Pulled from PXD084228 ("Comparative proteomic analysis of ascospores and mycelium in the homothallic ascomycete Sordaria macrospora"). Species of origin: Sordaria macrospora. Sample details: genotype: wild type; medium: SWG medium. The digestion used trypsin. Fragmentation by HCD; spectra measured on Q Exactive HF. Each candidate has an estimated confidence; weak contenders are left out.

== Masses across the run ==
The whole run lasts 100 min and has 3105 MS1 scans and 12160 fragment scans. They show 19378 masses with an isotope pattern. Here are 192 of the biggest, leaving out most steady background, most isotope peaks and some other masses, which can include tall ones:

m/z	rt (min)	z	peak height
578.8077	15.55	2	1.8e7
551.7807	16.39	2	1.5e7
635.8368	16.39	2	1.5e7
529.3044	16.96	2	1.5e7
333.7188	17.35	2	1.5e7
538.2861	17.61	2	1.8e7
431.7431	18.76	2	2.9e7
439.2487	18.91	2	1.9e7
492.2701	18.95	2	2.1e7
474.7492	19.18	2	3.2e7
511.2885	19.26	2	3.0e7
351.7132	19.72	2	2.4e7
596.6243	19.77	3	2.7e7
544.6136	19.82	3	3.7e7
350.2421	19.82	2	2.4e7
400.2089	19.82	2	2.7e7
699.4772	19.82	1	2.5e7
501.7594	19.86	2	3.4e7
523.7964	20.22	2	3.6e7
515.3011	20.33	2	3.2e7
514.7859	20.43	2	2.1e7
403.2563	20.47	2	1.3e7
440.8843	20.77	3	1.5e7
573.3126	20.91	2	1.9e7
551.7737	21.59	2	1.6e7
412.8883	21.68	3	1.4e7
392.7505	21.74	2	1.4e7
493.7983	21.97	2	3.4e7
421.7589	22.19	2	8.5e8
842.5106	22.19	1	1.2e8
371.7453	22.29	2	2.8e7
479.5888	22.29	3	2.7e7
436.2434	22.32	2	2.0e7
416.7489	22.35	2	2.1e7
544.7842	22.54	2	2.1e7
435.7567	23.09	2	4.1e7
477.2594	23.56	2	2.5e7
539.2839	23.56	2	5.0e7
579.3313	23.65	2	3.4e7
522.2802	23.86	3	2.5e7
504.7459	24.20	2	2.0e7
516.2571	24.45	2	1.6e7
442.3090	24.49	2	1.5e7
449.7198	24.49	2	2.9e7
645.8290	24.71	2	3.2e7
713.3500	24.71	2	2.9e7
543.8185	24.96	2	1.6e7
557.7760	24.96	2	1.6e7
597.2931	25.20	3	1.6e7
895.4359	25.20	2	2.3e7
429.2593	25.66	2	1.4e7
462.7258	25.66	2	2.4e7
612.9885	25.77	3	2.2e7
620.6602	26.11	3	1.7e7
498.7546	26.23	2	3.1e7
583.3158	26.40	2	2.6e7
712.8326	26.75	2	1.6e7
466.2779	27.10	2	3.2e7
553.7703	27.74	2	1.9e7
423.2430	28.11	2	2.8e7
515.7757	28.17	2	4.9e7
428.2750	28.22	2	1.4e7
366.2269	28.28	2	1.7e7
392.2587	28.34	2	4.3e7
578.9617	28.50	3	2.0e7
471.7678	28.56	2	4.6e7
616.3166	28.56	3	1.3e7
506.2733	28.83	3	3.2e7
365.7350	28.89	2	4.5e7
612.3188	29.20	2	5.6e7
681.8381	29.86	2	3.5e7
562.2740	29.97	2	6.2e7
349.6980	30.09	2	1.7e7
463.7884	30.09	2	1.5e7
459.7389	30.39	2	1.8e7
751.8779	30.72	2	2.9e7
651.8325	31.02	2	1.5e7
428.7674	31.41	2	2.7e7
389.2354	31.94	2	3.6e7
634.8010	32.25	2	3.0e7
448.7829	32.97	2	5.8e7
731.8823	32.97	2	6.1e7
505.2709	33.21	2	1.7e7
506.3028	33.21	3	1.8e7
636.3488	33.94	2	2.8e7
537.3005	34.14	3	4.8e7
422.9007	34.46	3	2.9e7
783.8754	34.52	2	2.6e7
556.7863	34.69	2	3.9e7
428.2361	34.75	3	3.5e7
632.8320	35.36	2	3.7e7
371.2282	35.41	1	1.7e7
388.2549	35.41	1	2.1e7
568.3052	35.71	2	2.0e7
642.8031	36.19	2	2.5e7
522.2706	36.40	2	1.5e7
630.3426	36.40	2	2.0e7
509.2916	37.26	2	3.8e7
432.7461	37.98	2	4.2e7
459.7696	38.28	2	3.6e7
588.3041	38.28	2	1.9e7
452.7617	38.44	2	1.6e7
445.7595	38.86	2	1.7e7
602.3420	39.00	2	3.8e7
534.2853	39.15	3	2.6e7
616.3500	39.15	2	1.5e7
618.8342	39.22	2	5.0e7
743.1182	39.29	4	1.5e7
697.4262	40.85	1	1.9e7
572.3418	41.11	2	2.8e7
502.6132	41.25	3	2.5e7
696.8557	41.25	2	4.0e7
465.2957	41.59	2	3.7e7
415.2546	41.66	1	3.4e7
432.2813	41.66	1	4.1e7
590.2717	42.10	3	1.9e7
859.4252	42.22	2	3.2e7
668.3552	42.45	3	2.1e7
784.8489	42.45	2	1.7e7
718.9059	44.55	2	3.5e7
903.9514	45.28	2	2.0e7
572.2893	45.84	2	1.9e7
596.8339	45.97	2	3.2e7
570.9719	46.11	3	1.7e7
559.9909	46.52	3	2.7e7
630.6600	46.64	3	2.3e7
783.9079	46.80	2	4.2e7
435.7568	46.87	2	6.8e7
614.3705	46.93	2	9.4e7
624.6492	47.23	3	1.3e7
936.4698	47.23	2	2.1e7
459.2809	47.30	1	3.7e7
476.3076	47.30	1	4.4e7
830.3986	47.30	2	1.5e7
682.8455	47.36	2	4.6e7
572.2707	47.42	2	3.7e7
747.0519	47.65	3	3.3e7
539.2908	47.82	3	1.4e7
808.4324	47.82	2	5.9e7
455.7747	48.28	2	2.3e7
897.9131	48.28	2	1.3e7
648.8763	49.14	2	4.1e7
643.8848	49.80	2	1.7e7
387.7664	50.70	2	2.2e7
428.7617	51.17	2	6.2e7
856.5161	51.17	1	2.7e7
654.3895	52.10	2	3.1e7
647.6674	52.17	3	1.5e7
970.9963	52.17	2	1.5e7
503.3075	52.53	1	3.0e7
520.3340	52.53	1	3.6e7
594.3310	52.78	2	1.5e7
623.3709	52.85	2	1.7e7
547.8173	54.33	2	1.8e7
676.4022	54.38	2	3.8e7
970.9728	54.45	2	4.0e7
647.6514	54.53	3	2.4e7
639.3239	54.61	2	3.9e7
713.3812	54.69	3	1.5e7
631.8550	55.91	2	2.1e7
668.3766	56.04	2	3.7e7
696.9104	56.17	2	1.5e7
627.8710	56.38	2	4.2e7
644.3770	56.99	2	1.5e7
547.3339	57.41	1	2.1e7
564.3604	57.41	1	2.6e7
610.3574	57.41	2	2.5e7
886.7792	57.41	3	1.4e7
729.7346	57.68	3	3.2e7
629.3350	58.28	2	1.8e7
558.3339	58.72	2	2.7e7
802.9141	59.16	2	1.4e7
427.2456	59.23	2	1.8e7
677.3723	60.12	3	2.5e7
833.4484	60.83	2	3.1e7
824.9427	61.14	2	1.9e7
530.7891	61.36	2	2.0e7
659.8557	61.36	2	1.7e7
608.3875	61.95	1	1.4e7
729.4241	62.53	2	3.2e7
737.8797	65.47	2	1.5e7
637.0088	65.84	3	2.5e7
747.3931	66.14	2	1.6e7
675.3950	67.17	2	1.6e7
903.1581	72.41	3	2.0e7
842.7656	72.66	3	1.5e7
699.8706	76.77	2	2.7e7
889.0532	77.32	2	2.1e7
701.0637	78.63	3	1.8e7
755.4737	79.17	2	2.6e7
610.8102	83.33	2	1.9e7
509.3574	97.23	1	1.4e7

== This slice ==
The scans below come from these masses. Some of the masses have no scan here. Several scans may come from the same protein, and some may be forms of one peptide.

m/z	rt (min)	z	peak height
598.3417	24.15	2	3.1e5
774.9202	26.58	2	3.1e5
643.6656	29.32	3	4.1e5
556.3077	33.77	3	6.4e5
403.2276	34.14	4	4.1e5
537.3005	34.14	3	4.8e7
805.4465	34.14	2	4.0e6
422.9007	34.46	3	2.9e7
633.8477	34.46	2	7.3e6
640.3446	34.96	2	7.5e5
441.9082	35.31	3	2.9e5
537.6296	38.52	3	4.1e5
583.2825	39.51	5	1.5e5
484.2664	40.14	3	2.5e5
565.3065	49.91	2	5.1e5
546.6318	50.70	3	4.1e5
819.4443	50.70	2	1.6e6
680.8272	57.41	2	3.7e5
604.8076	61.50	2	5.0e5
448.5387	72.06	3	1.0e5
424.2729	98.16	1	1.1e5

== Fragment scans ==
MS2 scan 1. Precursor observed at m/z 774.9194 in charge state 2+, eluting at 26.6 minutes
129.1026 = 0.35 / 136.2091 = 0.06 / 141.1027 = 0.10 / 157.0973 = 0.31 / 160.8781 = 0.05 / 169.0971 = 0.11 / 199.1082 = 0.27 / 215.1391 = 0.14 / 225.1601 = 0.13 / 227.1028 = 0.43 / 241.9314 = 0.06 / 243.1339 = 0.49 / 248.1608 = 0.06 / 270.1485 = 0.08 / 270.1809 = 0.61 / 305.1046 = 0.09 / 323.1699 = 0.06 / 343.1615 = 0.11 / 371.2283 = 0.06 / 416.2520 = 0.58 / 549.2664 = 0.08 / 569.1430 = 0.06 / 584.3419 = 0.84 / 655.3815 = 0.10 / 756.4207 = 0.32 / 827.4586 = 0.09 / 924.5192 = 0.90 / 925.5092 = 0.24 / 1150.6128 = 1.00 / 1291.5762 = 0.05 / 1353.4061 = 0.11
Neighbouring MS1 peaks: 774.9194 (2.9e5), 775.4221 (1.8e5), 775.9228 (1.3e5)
Peak annotations:
- y2, 248.1608
- y4, 416.2520
- y6, 584.3419
- y7, 655.3815
- y8, 756.4207
- y9, 827.4586
- y10, 924.5192
- y12, 1150.6128
- b2, 157.0973
- b3, 270.1809
- a2, 129.1026
- internal PA-CO, 141.1027
- internal PA, 169.0971
- internal EP-CO, 199.1082
- internal LE-CO, 215.1391
- internal EP, 227.1028
- internal LE, 243.1339
Ranking:
#1 GVLEPEPATAPAPATK (99%)
From: Uncharacterized protein (SMACR_02490, A0A8S8ZI00)

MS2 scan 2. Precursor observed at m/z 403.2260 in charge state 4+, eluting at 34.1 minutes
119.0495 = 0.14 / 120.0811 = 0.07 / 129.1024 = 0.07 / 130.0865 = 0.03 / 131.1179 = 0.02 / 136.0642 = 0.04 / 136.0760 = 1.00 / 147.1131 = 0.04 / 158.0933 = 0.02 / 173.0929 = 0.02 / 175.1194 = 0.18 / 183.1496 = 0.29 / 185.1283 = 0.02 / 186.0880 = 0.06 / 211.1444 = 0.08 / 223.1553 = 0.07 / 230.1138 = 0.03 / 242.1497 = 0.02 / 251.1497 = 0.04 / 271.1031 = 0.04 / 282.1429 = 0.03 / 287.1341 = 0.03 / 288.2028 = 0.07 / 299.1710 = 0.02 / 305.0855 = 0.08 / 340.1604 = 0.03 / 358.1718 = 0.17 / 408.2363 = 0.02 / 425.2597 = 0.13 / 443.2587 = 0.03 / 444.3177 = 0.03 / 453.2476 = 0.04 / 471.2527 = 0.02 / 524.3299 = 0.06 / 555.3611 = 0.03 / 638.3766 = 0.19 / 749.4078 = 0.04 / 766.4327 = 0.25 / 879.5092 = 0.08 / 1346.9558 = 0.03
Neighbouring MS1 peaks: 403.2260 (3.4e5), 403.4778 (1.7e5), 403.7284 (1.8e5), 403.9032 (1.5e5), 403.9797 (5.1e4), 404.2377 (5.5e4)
Peak annotations:
- y1, 175.1194
- y2, 288.2028
- y3, 425.2597
- y4, 524.3299
- y5, 638.3766
- y6, 766.4327
- y7, 879.5092
- b2, 173.0929
- b4, 358.1718
- b5, 471.2527
- y1-NH3, 158.0933
- y3-NH3, 408.2363
- y6-NH3, 749.4078
- b4-H2O, 340.1604
- b5-H2O, 453.2476
- a5, 443.2587
- internal PL-CO, 183.1496
- internal QG, 186.0880
- internal PL, 211.1444
- internal HI-CO, 223.1553
- internal TQ, 230.1138
- internal LQ, 242.1497
- internal HI, 251.1497
- internal TQG, 287.1341
- internal QGI, 299.1710
- Y immonium, 136.0760
Ranking:
#1 ATQGIYPLQNVHIR (99%)
From: Small ribosomal subunit protein eS1 (RPS1, A0A8S8ZXF1)

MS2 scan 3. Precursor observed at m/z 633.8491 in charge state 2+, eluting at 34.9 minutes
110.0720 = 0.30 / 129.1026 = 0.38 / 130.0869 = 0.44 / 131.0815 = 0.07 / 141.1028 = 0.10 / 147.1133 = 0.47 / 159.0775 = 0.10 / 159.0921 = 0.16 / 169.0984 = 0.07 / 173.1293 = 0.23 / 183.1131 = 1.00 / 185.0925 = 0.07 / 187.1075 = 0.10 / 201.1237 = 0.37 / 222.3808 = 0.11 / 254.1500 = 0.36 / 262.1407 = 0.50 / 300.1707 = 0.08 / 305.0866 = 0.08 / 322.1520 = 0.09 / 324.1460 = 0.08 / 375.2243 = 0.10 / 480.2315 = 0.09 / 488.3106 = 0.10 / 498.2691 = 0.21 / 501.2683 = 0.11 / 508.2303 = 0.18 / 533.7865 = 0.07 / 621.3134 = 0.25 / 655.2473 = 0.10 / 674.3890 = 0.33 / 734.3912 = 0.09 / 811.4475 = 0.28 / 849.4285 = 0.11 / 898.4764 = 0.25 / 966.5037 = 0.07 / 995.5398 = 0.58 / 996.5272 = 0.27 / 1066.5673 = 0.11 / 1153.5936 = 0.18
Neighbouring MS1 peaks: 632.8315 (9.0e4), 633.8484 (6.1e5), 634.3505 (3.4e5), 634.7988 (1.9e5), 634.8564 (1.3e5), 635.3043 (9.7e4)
Peak annotations:
- y1, 147.1133
- y2, 262.1407
- y3, 375.2243
- y4, 488.3106
- y5, 674.3890
- y6, 811.4475
- y7, 898.4764
- y8, 995.5398
- y8²⁺, 498.2691
- y9, 1066.5673
- y9²⁺, 533.7865
- y10, 1153.5936
- b2, 201.1237
- y1-H2O, 129.1026
- y1-NH3, 130.0869
- b2-H2O, 183.1131
- b3-H2O, 254.1500
- a2, 173.1293
- internal SA-CO, 131.0815
- internal AP-CO, 141.1028
- internal SA, 159.0775
- internal AP, 169.0984
- internal PS, 185.0925
- internal WL, 300.1707
- internal PSH, 322.1520
- internal HW, 324.1460
- internal PSHW, 508.2303
- internal PSHWL, 621.3134
- H immonium, 110.0720
- W immonium, 159.0921
Ranking:
#1 LSAPSHWLLDK (99%)
From: 40S ribosomal protein S4 (SMACR_05267, A0A8S9A292)

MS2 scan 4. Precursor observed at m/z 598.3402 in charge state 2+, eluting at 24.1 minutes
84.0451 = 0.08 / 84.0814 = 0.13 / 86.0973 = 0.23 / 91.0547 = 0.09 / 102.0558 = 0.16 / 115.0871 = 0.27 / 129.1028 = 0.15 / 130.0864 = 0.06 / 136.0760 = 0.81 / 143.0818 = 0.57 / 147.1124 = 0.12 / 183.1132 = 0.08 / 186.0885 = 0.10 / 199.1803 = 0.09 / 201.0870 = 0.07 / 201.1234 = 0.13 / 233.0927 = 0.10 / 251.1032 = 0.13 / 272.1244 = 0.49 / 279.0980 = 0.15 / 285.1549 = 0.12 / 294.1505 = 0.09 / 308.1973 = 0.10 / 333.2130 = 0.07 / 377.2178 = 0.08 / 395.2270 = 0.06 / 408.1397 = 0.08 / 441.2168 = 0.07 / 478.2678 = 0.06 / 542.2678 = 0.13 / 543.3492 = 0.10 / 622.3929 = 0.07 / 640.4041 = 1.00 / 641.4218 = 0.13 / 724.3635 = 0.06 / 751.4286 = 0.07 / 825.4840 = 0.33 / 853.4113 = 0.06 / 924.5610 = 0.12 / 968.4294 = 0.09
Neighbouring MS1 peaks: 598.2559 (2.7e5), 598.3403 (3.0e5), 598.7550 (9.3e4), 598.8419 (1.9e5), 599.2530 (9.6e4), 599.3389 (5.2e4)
Peak annotations:
- y1, 147.1124
- y3, 333.2130
- y5, 543.3492
- y6, 640.4041
- y8, 825.4840
- y9, 924.5610
- b2, 143.0818
- b3, 272.1244
- y1-H2O, 129.1028
- y1-NH3, 130.0864
- y6-H2O, 622.3929
- y7-NH3, 751.4286
- a2, 115.0871
- internal LS-H2O, 183.1132
- internal GQ, 186.0885
- internal AE, 201.0870
- internal LS, 201.1234
- internal VGQ, 285.1549
- internal PPL, 308.1973
- internal PPLS, 395.2270
- E-H2O immonium, 84.0451
- K-NH3 immonium, 84.0814
- L/I immonium, 86.0973
- E immonium, 102.0558
Ranking:
#1 AAEVGQPPLSVK (99%)
From: 50S ribosomal protein L1 (SMACR_05129, A0A8S8ZSV4)

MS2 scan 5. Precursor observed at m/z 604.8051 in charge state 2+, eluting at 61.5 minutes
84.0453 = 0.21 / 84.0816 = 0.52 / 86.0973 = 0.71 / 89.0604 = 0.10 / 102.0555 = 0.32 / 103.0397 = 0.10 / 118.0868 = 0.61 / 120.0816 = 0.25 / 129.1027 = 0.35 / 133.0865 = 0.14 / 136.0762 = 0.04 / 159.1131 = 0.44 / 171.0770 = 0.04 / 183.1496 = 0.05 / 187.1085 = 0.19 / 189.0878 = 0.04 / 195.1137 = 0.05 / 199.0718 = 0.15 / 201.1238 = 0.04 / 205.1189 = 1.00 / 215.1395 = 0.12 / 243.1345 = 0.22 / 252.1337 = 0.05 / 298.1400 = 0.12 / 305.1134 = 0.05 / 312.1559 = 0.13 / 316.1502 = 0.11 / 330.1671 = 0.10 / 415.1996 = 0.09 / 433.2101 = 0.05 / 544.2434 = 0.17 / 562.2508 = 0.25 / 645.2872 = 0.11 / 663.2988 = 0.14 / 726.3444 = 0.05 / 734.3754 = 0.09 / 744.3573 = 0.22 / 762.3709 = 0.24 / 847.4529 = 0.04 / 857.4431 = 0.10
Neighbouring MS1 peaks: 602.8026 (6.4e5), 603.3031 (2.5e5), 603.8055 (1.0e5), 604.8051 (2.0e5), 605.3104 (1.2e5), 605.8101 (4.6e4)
Peak annotations:
- y1, 118.0868
- y2, 205.1189
- b2, 305.1134
- b3, 433.2101
- b4, 562.2508
- b5, 663.2988
- b6, 762.3709
- y2-H2O, 187.1085
- y3-H2O, 316.1502
- b3-H2O, 415.1996
- b4-H2O, 544.2434
- b5-H2O, 645.2872
- b6-H2O, 744.3573
- b7-H2O, 857.4431
- a6, 734.3754
- internal TV, 201.1238
- internal LE-CO, 215.1395
- internal LE, 243.1345
- internal ETV-H2O, 312.1559
- internal ETV, 330.1671
- E-H2O immonium, 84.0453
- K-NH3 immonium, 84.0816
- L/I immonium, 86.0973
- E immonium, 102.0555
- F immonium, 120.0816
Ranking:
#1 [+27.9949]-EFKETVLESV (90%)
From: Small ribosomal subunit protein eS1 (RPS1, A0A8S8ZXF1)

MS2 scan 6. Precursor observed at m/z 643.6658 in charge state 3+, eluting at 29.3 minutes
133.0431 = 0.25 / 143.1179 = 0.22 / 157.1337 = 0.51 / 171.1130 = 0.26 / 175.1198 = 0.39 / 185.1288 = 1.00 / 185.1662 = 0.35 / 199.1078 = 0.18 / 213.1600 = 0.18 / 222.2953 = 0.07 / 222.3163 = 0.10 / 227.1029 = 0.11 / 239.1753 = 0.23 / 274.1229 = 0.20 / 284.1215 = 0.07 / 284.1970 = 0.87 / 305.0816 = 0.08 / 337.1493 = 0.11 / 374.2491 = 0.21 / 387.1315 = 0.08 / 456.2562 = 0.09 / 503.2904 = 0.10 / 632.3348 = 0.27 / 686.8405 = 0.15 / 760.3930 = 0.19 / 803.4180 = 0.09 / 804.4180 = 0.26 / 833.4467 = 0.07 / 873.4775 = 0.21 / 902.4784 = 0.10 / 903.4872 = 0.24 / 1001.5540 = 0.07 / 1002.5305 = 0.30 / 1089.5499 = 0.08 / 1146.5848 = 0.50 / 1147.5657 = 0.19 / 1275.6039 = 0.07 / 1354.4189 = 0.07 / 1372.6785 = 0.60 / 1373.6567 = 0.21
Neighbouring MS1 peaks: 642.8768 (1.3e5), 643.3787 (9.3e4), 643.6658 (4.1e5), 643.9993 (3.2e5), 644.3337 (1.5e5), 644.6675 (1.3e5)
Peak annotations:
- y1, 175.1198
- y3, 374.2491
- y4, 503.2904
- y5, 632.3348
- y6, 760.3930
- y7, 873.4775
- y8, 1002.5305
- y9, 1089.5499
- y10, 1146.5848
- y11, 1275.6039
- y12, 1372.6785
- y12²⁺, 686.8405
- b2, 185.1288
- b3, 284.1970
- a2, 157.1337
- internal AV-CO, 143.1179
- internal AV, 171.1130
- internal VI-CO, 185.1662
- internal PE-CO, 199.1078
- internal VI, 213.1600
- internal PE, 227.1029
- internal IC[+57.0215], 274.1229
- internal PEG, 284.1215
- internal C[+57.0215]PE, 387.1315
- C(cam) immonium, 133.0431
Ranking:
#1 IAVIC[+57.0215]PEGSELQEEAKR (99%)
From: 50S ribosomal protein L1 (SMACR_05129, A0A8S8ZSV4)

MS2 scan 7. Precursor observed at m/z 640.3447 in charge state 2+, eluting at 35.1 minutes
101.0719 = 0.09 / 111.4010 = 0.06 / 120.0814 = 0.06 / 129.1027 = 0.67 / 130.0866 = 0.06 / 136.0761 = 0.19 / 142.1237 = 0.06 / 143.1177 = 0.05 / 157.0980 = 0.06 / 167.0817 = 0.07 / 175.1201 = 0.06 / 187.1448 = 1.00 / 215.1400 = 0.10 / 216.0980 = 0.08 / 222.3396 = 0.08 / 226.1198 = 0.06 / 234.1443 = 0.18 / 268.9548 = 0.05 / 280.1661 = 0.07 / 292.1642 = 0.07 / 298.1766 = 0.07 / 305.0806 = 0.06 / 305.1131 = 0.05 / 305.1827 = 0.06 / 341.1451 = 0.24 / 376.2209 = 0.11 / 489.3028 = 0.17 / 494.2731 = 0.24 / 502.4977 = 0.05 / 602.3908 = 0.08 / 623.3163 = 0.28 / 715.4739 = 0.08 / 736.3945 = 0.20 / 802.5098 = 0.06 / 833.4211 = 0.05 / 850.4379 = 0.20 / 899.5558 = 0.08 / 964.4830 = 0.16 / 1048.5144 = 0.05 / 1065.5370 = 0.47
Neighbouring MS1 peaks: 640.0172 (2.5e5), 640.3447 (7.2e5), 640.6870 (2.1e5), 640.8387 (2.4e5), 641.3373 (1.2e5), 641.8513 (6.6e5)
Peak annotations:
- y1, 175.1201
- y4, 494.2731
- y5, 623.3163
- y6, 736.3945
- y7, 850.4379
- y8, 964.4830
- y9, 1065.5370
- b2, 215.1400
- y7-NH3, 833.4211
- y9-NH3, 1048.5144
- b3-H2O, 298.1766
- a2, 187.1448
- internal TN, 216.0980
- F immonium, 120.0814
Ranking:
#1 TITNNLEATFR (90%)
From: 50S ribosomal protein L1 (SMACR_05129, A0A8S8ZSV4)

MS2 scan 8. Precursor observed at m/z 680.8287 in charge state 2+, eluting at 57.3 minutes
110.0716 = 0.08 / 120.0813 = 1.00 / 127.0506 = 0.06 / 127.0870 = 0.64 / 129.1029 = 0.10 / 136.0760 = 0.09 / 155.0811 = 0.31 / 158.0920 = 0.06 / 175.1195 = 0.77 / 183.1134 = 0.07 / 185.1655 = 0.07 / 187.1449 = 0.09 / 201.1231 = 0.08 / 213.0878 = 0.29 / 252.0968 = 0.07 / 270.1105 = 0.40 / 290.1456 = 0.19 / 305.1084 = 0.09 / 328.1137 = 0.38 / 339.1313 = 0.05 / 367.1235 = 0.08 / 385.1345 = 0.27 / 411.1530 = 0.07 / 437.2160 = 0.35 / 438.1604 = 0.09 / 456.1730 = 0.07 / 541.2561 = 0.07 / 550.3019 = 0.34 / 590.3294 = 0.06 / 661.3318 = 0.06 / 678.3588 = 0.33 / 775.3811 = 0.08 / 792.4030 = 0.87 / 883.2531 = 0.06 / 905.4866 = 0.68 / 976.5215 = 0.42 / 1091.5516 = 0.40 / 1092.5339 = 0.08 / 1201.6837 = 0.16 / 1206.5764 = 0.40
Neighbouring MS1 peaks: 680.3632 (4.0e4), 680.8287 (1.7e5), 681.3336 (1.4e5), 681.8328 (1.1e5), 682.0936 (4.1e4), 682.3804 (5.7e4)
Peak annotations:
- y1, 175.1195
- y2, 290.1456
- y3, 437.2160
- y4, 550.3019
- y5, 678.3588
- y6, 792.4030
- y7, 905.4866
- y8, 976.5215
- y9, 1091.5516
- y10, 1206.5764
- b2, 155.0811
- b3, 270.1105
- b4, 385.1345
- b5, 456.1730
- y1-NH3, 158.0920
- y5-NH3, 661.3318
- y6-NH3, 775.3811
- b3-H2O, 252.0968
- b4-H2O, 367.1235
- b5-H2O, 438.1604
- a2, 127.0870
- internal PD, 213.0878
- internal PDD, 328.1137
- F immonium, 120.0813
Ranking:
#1 GPDDALNQLFDR (99%)
From: Defective in cullin neddylation protein (SMACR_02077, A0A8S8ZXG9)

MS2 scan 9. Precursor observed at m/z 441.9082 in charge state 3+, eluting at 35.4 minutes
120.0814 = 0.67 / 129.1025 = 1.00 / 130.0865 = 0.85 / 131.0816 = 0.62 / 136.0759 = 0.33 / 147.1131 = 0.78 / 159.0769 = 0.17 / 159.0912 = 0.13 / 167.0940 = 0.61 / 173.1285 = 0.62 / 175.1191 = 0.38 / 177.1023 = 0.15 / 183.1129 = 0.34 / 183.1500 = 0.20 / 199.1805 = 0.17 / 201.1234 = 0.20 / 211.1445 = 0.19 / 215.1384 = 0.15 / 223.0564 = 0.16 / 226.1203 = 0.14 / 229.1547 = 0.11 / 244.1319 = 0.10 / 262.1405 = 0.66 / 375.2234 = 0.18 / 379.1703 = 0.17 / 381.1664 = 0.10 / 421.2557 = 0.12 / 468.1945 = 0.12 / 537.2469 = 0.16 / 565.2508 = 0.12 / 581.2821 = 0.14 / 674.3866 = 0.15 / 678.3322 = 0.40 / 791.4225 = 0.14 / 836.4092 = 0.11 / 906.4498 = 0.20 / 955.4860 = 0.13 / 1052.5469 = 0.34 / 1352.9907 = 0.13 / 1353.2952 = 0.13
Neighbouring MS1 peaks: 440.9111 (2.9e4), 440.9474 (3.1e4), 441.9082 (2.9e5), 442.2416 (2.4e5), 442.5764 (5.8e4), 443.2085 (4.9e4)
Against scan 3, the neutral mass is about 57.02 Da heavier. The peaks in common include scan 3's b2, y1, y2, y3 and y5. Shifted by that mass: scan 3's y7 to 955.4860, y8 to 1052.5469.
Peak annotations:
- y1, 147.1131
- y2, 262.1405
- y3, 375.2234
- y5, 674.3866
- y7, 955.4860
- y8, 1052.5469
- b2, 201.1234
- b7, 836.4092
- y1-H2O, 129.1025
- y1-NH3, 130.0865
- y2-H2O, 244.1319
- b2-H2O, 183.1129
- a2, 173.1285
- internal PSH[+57.0215], 379.1703
- internal PSH[+57.0215]W, 565.2508
- internal SH[+57.0215]WL, 581.2821
- internal PSH[+57.0215]WL, 678.3322
- internal PSH[+57.0215]WLL, 791.4225
- W immonium, 159.0912
Ranking:
#1 LSAPSH[+57.0215]WLLDK (75%)
#2 other (25%)
From: 40S ribosomal protein S4 (SMACR_05267, A0A8S9A292), if the peptide is right

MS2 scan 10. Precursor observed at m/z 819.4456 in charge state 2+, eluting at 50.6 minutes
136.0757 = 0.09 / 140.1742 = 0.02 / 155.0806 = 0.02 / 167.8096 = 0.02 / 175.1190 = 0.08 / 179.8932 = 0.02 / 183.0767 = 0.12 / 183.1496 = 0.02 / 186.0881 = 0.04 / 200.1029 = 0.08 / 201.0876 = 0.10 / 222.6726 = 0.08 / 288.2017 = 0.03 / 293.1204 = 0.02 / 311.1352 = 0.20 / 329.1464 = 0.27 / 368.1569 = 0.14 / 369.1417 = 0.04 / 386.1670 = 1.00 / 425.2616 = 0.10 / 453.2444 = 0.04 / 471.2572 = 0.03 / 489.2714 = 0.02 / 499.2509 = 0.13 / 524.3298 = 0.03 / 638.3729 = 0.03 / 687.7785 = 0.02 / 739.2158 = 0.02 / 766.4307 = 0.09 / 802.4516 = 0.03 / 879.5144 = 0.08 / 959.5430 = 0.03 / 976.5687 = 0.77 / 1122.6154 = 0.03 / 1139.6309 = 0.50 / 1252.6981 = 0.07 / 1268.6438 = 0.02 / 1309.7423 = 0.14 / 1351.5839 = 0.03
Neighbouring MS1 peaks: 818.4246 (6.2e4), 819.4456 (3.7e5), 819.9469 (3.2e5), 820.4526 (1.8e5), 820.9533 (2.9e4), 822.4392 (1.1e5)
Relative to scan 2, this peptide measures about 28.00 Da heavier. Recurring here: that scan's y1, y2, y3, y4, y5, y6 and y7. Shifted by that mass: scan 2's b4 to 386.1670, b5 to 499.2509.
Peak annotations:
- y1, 175.1190
- y2, 288.2017
- y3, 425.2616
- y4, 524.3298
- y5, 638.3729
- y6, 766.4307
- y7, 879.5144
- y8, 976.5687
- y9, 1139.6309
- y11, 1309.7423
- b2, 201.0876
- b3, 329.1464
- b4, 386.1670
- b5, 499.2509
- y8-NH3, 959.5430
- b2-H2O, 183.0767
- b3-H2O, 311.1352
- b4-H2O, 368.1569
- b4-NH3, 369.1417
- a5, 471.2572
- internal QG, 186.0881
- internal PLQN, 453.2444
- Y immonium, 136.0757
Ranking:
#1 [+27.9949]-ATQGIYPLQNVHIR (90%)
From: Small ribosomal subunit protein eS1 (RPS1, A0A8S8ZXF1)

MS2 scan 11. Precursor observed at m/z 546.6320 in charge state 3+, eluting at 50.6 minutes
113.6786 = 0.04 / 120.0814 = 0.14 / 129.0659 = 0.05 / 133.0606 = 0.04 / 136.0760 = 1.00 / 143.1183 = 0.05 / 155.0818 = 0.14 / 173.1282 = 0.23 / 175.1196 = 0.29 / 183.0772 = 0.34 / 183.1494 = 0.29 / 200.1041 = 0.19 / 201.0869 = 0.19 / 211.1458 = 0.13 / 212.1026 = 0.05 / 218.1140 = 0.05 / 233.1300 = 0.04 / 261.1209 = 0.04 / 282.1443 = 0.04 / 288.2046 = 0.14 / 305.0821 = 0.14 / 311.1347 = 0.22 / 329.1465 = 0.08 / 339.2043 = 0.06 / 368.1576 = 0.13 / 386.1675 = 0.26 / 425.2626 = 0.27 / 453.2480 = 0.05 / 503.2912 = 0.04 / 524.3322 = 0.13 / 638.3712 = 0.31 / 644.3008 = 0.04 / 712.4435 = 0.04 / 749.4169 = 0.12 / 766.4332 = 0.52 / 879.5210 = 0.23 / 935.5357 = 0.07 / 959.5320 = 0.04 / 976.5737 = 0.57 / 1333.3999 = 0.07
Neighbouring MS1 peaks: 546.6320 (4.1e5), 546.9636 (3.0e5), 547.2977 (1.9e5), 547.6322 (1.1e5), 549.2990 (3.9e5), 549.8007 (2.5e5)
Same neutral mass as scan 10, at another charge and at about the same time. The peaks in common include scan 10's y1, y2, y3, y4, y5, y6, y7 and y8.
Peak annotations:
- y1, 175.1196
- y2, 288.2046
- y3, 425.2626
- y4, 524.3322
- y5, 638.3712
- y6, 766.4332
- y7, 879.5210
- y8, 976.5737
- b2, 201.0869
- b3, 329.1465
- b4, 386.1675
- b2-H2O, 183.0772
- b3-H2O, 311.1347
- b4-H2O, 368.1576
- b6-H2O, 644.3008
- internal PL-CO, 183.1494
- internal PL, 211.1458
- internal PLQ, 339.2043
- internal PLQN, 453.2480
- Y immonium, 136.0760
Ranking:
#1 [+27.9949]-ATQGIYPLQNVHIR (85%)
#2 other (15%)
From: Small ribosomal subunit protein eS1 (RPS1, A0A8S8ZXF1)

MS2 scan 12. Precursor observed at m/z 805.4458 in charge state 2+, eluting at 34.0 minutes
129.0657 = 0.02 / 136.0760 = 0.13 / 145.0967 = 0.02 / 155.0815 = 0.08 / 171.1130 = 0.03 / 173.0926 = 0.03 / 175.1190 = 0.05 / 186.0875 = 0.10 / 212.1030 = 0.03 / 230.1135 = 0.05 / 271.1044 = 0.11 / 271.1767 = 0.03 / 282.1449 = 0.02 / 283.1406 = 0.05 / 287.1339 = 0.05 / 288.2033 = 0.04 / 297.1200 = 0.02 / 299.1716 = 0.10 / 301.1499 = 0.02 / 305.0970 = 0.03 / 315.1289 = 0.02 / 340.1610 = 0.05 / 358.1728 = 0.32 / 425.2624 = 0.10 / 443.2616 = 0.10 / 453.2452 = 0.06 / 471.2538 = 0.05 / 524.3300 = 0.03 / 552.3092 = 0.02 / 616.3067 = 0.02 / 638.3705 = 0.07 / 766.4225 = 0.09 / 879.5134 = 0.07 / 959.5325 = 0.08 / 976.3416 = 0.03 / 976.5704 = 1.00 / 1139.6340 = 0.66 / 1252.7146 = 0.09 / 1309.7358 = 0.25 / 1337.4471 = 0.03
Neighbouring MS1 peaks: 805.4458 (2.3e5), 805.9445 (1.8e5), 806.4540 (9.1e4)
Same neutral mass as scan 2, at another charge and at about the same time. Recurring here: that scan's b5, y1, y2, y3, y4, y5, y6 and y7.
Peak annotations:
- y1, 175.1190
- y2, 288.2033
- y3, 425.2624
- y4, 524.3300
- y5, 638.3705
- y6, 766.4225
- y7, 879.5134
- y8, 976.5704
- y9, 1139.6340
- y10, 1252.7146
- y11, 1309.7358
- b2, 173.0926
- b3, 301.1499
- b4, 358.1728
- b5, 471.2538
- y2-NH3, 271.1767
- y8-NH3, 959.5325
- b2-H2O, 155.0815
- b3-H2O, 283.1406
- b4-H2O, 340.1610
- b5-H2O, 453.2452
- b6-H2O, 616.3067
- a2, 145.0967
- a5, 443.2616
- internal GI, 171.1130
- internal QG, 186.0875
- internal TQ-H2O, 212.1030
- internal TQ, 230.1135
- internal TQG, 287.1339
- internal QGI, 299.1716
- Y immonium, 136.0760
Ranking:
#1 ATQGIYPLQNVHIR (99%)
From: Small ribosomal subunit protein eS1 (RPS1, A0A8S8ZXF1)

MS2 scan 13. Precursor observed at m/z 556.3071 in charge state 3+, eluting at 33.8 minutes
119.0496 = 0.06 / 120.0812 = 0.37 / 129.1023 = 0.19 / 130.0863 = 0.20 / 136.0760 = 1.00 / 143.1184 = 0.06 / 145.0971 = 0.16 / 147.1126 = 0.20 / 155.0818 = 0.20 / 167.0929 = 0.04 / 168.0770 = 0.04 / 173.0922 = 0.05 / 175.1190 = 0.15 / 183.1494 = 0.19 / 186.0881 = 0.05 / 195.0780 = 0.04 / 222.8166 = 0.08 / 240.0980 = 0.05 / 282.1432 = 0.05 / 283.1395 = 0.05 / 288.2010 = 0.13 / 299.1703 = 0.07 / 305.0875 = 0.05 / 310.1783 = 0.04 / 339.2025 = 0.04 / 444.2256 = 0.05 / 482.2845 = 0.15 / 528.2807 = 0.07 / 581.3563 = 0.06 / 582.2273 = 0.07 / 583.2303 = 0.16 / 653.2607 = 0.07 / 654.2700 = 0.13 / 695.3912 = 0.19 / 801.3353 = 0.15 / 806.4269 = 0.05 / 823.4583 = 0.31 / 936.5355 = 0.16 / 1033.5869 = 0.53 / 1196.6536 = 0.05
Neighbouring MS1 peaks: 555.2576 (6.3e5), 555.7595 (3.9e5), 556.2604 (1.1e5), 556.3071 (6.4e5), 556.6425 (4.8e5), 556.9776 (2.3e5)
Compared with scan 12, this peptide measures about 57.02 Da heavier. The peaks in common include scan 12's b2, y1 and y2. Moved by the same mass: scan 12's y3 to 482.2845, y4 to 581.3563, y5 to 695.3912, y6 to 823.4583, y7 to 936.5355.
Peak annotations:
- y1, 175.1190
- y2, 288.2010
- y3, 482.2845
- y4, 581.3563
- y5, 695.3912
- y6, 823.4583
- y7, 936.5355
- y8, 1033.5869
- y9, 1196.6536
- b2, 173.0922
- y6-NH3, 806.4269
- b2-H2O, 155.0818
- b3-H2O, 283.1395
- a2, 145.0971
- internal QG, 186.0881
- internal QGI, 299.1703
- internal PLQ, 339.2025
- Y immonium, 136.0760
Ranking:
#1 ATQGIYPLQNVH[+57.0215]IR (90%)
From: Small ribosomal subunit protein eS1 (RPS1, A0A8S8ZXF1)

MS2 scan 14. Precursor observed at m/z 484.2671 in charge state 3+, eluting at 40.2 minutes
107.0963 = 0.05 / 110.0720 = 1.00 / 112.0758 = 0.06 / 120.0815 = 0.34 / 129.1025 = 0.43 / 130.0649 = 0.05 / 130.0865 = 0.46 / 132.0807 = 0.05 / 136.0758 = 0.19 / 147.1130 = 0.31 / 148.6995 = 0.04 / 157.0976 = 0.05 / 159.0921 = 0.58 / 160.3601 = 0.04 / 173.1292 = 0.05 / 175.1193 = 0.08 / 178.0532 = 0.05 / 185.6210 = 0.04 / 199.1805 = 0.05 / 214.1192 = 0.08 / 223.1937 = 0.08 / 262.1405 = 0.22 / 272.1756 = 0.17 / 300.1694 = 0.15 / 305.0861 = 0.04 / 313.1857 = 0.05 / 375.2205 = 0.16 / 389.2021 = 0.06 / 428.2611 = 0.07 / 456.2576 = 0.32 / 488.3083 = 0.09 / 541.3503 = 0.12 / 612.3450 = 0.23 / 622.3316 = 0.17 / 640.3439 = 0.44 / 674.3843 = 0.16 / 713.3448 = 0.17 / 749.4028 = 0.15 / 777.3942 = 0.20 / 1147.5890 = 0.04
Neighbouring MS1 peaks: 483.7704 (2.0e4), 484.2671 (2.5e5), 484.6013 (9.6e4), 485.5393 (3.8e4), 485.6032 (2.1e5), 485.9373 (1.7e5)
Peak annotations:
- y1, 147.1130
- y2, 262.1405
- y3, 375.2205
- y4, 488.3083
- y5, 674.3843
- b4, 456.2576
- b6, 640.3439
- b7, 777.3942
- b7²⁺, 389.2021
- y1-H2O, 129.1025
- y1-NH3, 130.0865
- b6-H2O, 622.3316
- a4, 428.2611
- a6, 612.3450
- a7, 749.4028
- internal WL-CO, 272.1756
- internal WL, 300.1694
- H immonium, 110.0720
- W immonium, 159.0921
Ranking:
#1 [+27.9949]-RLSAPSHWLLDK (45%)
#2 RLS[+27.9949]APSHWLLDK (25%)
#3 RLSAPS[+27.9949]HWLLDK (10%)
#4 other (20%)
The site of the modification is ambiguous.
From: 40S ribosomal protein S4 (SMACR_05267, A0A8S9A292), if the peptide is right

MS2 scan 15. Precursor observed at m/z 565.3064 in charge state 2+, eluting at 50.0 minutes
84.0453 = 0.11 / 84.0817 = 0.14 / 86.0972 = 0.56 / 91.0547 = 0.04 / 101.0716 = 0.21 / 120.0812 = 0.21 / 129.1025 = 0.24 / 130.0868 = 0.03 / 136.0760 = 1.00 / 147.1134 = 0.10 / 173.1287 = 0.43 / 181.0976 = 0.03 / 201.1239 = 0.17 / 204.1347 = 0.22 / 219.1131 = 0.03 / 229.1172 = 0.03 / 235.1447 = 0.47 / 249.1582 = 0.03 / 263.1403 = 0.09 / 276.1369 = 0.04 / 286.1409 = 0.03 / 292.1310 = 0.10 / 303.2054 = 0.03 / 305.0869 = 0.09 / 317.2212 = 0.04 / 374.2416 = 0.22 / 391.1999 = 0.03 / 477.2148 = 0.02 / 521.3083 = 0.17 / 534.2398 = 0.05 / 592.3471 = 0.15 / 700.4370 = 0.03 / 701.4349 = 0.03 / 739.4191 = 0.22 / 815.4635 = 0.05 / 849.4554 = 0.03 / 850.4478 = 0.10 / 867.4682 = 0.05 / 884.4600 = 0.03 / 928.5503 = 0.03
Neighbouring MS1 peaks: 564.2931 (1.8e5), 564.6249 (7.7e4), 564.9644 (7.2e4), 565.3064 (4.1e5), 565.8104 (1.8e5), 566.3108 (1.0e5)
Peak annotations:
- y1, 147.1134
- y2, 204.1347
- y3, 317.2212
- y4, 374.2416
- y5, 521.3083
- y6, 592.3471
- y7, 739.4191
- y8, 867.4682
- b2, 263.1403
- b3, 391.1999
- y1-H2O, 129.1025
- y1-NH3, 130.0868
- y8-NH3, 850.4478
- a2, 235.1447
- internal FA, 219.1131
- internal QF, 276.1369
- internal YQ, 292.1310
- Q-NH3 immonium, 84.0453
- K-NH3 immonium, 84.0817
- L/I immonium, 86.0972
- Q immonium, 101.0716
- F immonium, 120.0812
- Y immonium, 136.0760
Ranking:
#1 VYQFAFGLGK (99%)
From: Defective in cullin neddylation protein (SMACR_02077, A0A8S8ZXG9)

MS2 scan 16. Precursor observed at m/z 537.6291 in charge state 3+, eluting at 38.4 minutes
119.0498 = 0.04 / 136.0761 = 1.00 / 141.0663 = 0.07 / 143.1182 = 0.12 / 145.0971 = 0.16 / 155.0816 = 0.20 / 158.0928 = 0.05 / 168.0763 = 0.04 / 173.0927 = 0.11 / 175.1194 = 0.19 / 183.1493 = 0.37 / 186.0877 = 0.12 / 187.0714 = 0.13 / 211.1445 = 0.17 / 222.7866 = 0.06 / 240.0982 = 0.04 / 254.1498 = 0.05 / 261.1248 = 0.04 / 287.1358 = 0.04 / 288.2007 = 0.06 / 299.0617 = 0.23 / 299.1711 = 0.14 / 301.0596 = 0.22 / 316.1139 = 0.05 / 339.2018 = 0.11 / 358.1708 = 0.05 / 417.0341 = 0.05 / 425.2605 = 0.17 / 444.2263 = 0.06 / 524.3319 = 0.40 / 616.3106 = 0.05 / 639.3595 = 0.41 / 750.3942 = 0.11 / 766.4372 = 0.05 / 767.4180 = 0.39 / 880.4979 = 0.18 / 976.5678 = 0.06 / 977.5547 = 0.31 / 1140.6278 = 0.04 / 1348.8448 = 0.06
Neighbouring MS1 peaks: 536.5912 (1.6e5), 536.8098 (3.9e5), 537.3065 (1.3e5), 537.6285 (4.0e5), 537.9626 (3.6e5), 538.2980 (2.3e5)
Relative to scan 12, this peptide measures about 0.99 Da heavier. Shared peaks include that scan's b2, b4, y1, y2, y3 and y4. Moved by the same mass: scan 12's y5 to 639.3595, y6 to 767.4180, y7 to 880.4979, y8 to 977.5547, y9 to 1140.6278.
Peak annotations:
- y1, 175.1194
- y2, 288.2007
- y3, 425.2605
- y4, 524.3319
- y5, 639.3595
- y6, 767.4180
- y7, 880.4979
- y8, 977.5547
- y9, 1140.6278
- b2, 173.0927
- b4, 358.1708
- y1-NH3, 158.0928
- y6-NH3, 750.3942
- b2-H2O, 155.0816
- b6-H2O, 616.3106
- a2, 145.0971
- internal PL-CO, 183.1493
- internal QG, 186.0877
- internal PL, 211.1445
- internal YP, 261.1248
- internal TQG, 287.1358
- internal QGI, 299.1711
- internal PLQ, 339.2018
- Y immonium, 136.0761
Ranking:
#1 ATQGIYPLQN[+0.9840]VHIR (99%)
From: Small ribosomal subunit protein eS1 (RPS1, A0A8S8ZXF1)

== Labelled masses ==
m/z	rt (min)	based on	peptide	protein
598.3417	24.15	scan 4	AAEVGQPPLSVK	50S ribosomal protein L1 (A0A8S8ZSV4)
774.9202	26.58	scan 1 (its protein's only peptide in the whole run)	GVLEPEPATAPAPATK	Uncharacterized protein (A0A8S8ZI00) (rests on one peptide)
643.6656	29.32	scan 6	IAVIC[+57.0215]PEGSELQEEAKR	50S ribosomal protein L1 (A0A8S8ZSV4)
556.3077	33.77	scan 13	ATQGIYPLQNVH[+57.0215]IR	RPS1
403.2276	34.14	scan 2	ATQGIYPLQNVHIR	RPS1
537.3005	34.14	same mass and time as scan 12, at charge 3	ATQGIYPLQNVHIR	RPS1
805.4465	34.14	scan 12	ATQGIYPLQNVHIR	RPS1
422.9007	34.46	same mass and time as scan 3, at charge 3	LSAPSHWLLDK	40S ribosomal protein S4 (A0A8S9A292)
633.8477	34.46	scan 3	LSAPSHWLLDK	40S ribosomal protein S4 (A0A8S9A292)
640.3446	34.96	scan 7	TITNNLEATFR	50S ribosomal protein L1 (A0A8S8ZSV4)
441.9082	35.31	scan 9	LSAPSH[+57.0215]WLLDK (uncertain)	40S ribosomal protein S4 (A0A8S9A292), if the peptide is right
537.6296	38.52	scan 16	ATQGIYPLQN[+0.9840]VHIR	RPS1
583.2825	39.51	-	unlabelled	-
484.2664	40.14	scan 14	[+27.9949]-RLSAPSHWLLDK (only a guess)	40S ribosomal protein S4 (A0A8S9A292), if the peptide is right
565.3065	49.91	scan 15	VYQFAFGLGK	Defective in cullin neddylation protein (A0A8S8ZXG9)
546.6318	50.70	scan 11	[+27.9949]-ATQGIYPLQNVHIR	RPS1
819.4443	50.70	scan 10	[+27.9949]-ATQGIYPLQNVHIR	RPS1
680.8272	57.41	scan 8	GPDDALNQLFDR	Defective in cullin neddylation protein (A0A8S8ZXG9)
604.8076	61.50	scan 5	[+27.9949]-EFKETVLESV	RPS1
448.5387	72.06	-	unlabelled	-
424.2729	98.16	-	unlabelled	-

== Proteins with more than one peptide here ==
- Scans 2, 5, 10, 11, 12, 13 and 16: 2 peptides of Small ribosomal subunit protein eS1 (RPS1, A0A8S8ZXF1). These scans cover residues 200-213 and 247-256 of its 256 residues.
- Scans 4, 6 and 7: 3 peptides of 50S ribosomal protein L1 (SMACR_05129, A0A8S8ZSV4). These scans cover residues 88-99, 131-147 and 204-214 of its 304 residues.
- Scans 8 and 15: 2 peptides of Defective in cullin neddylation protein (SMACR_02077, A0A8S8ZXG9). These scans cover residues 148-159 and 260-269 of its 395 residues.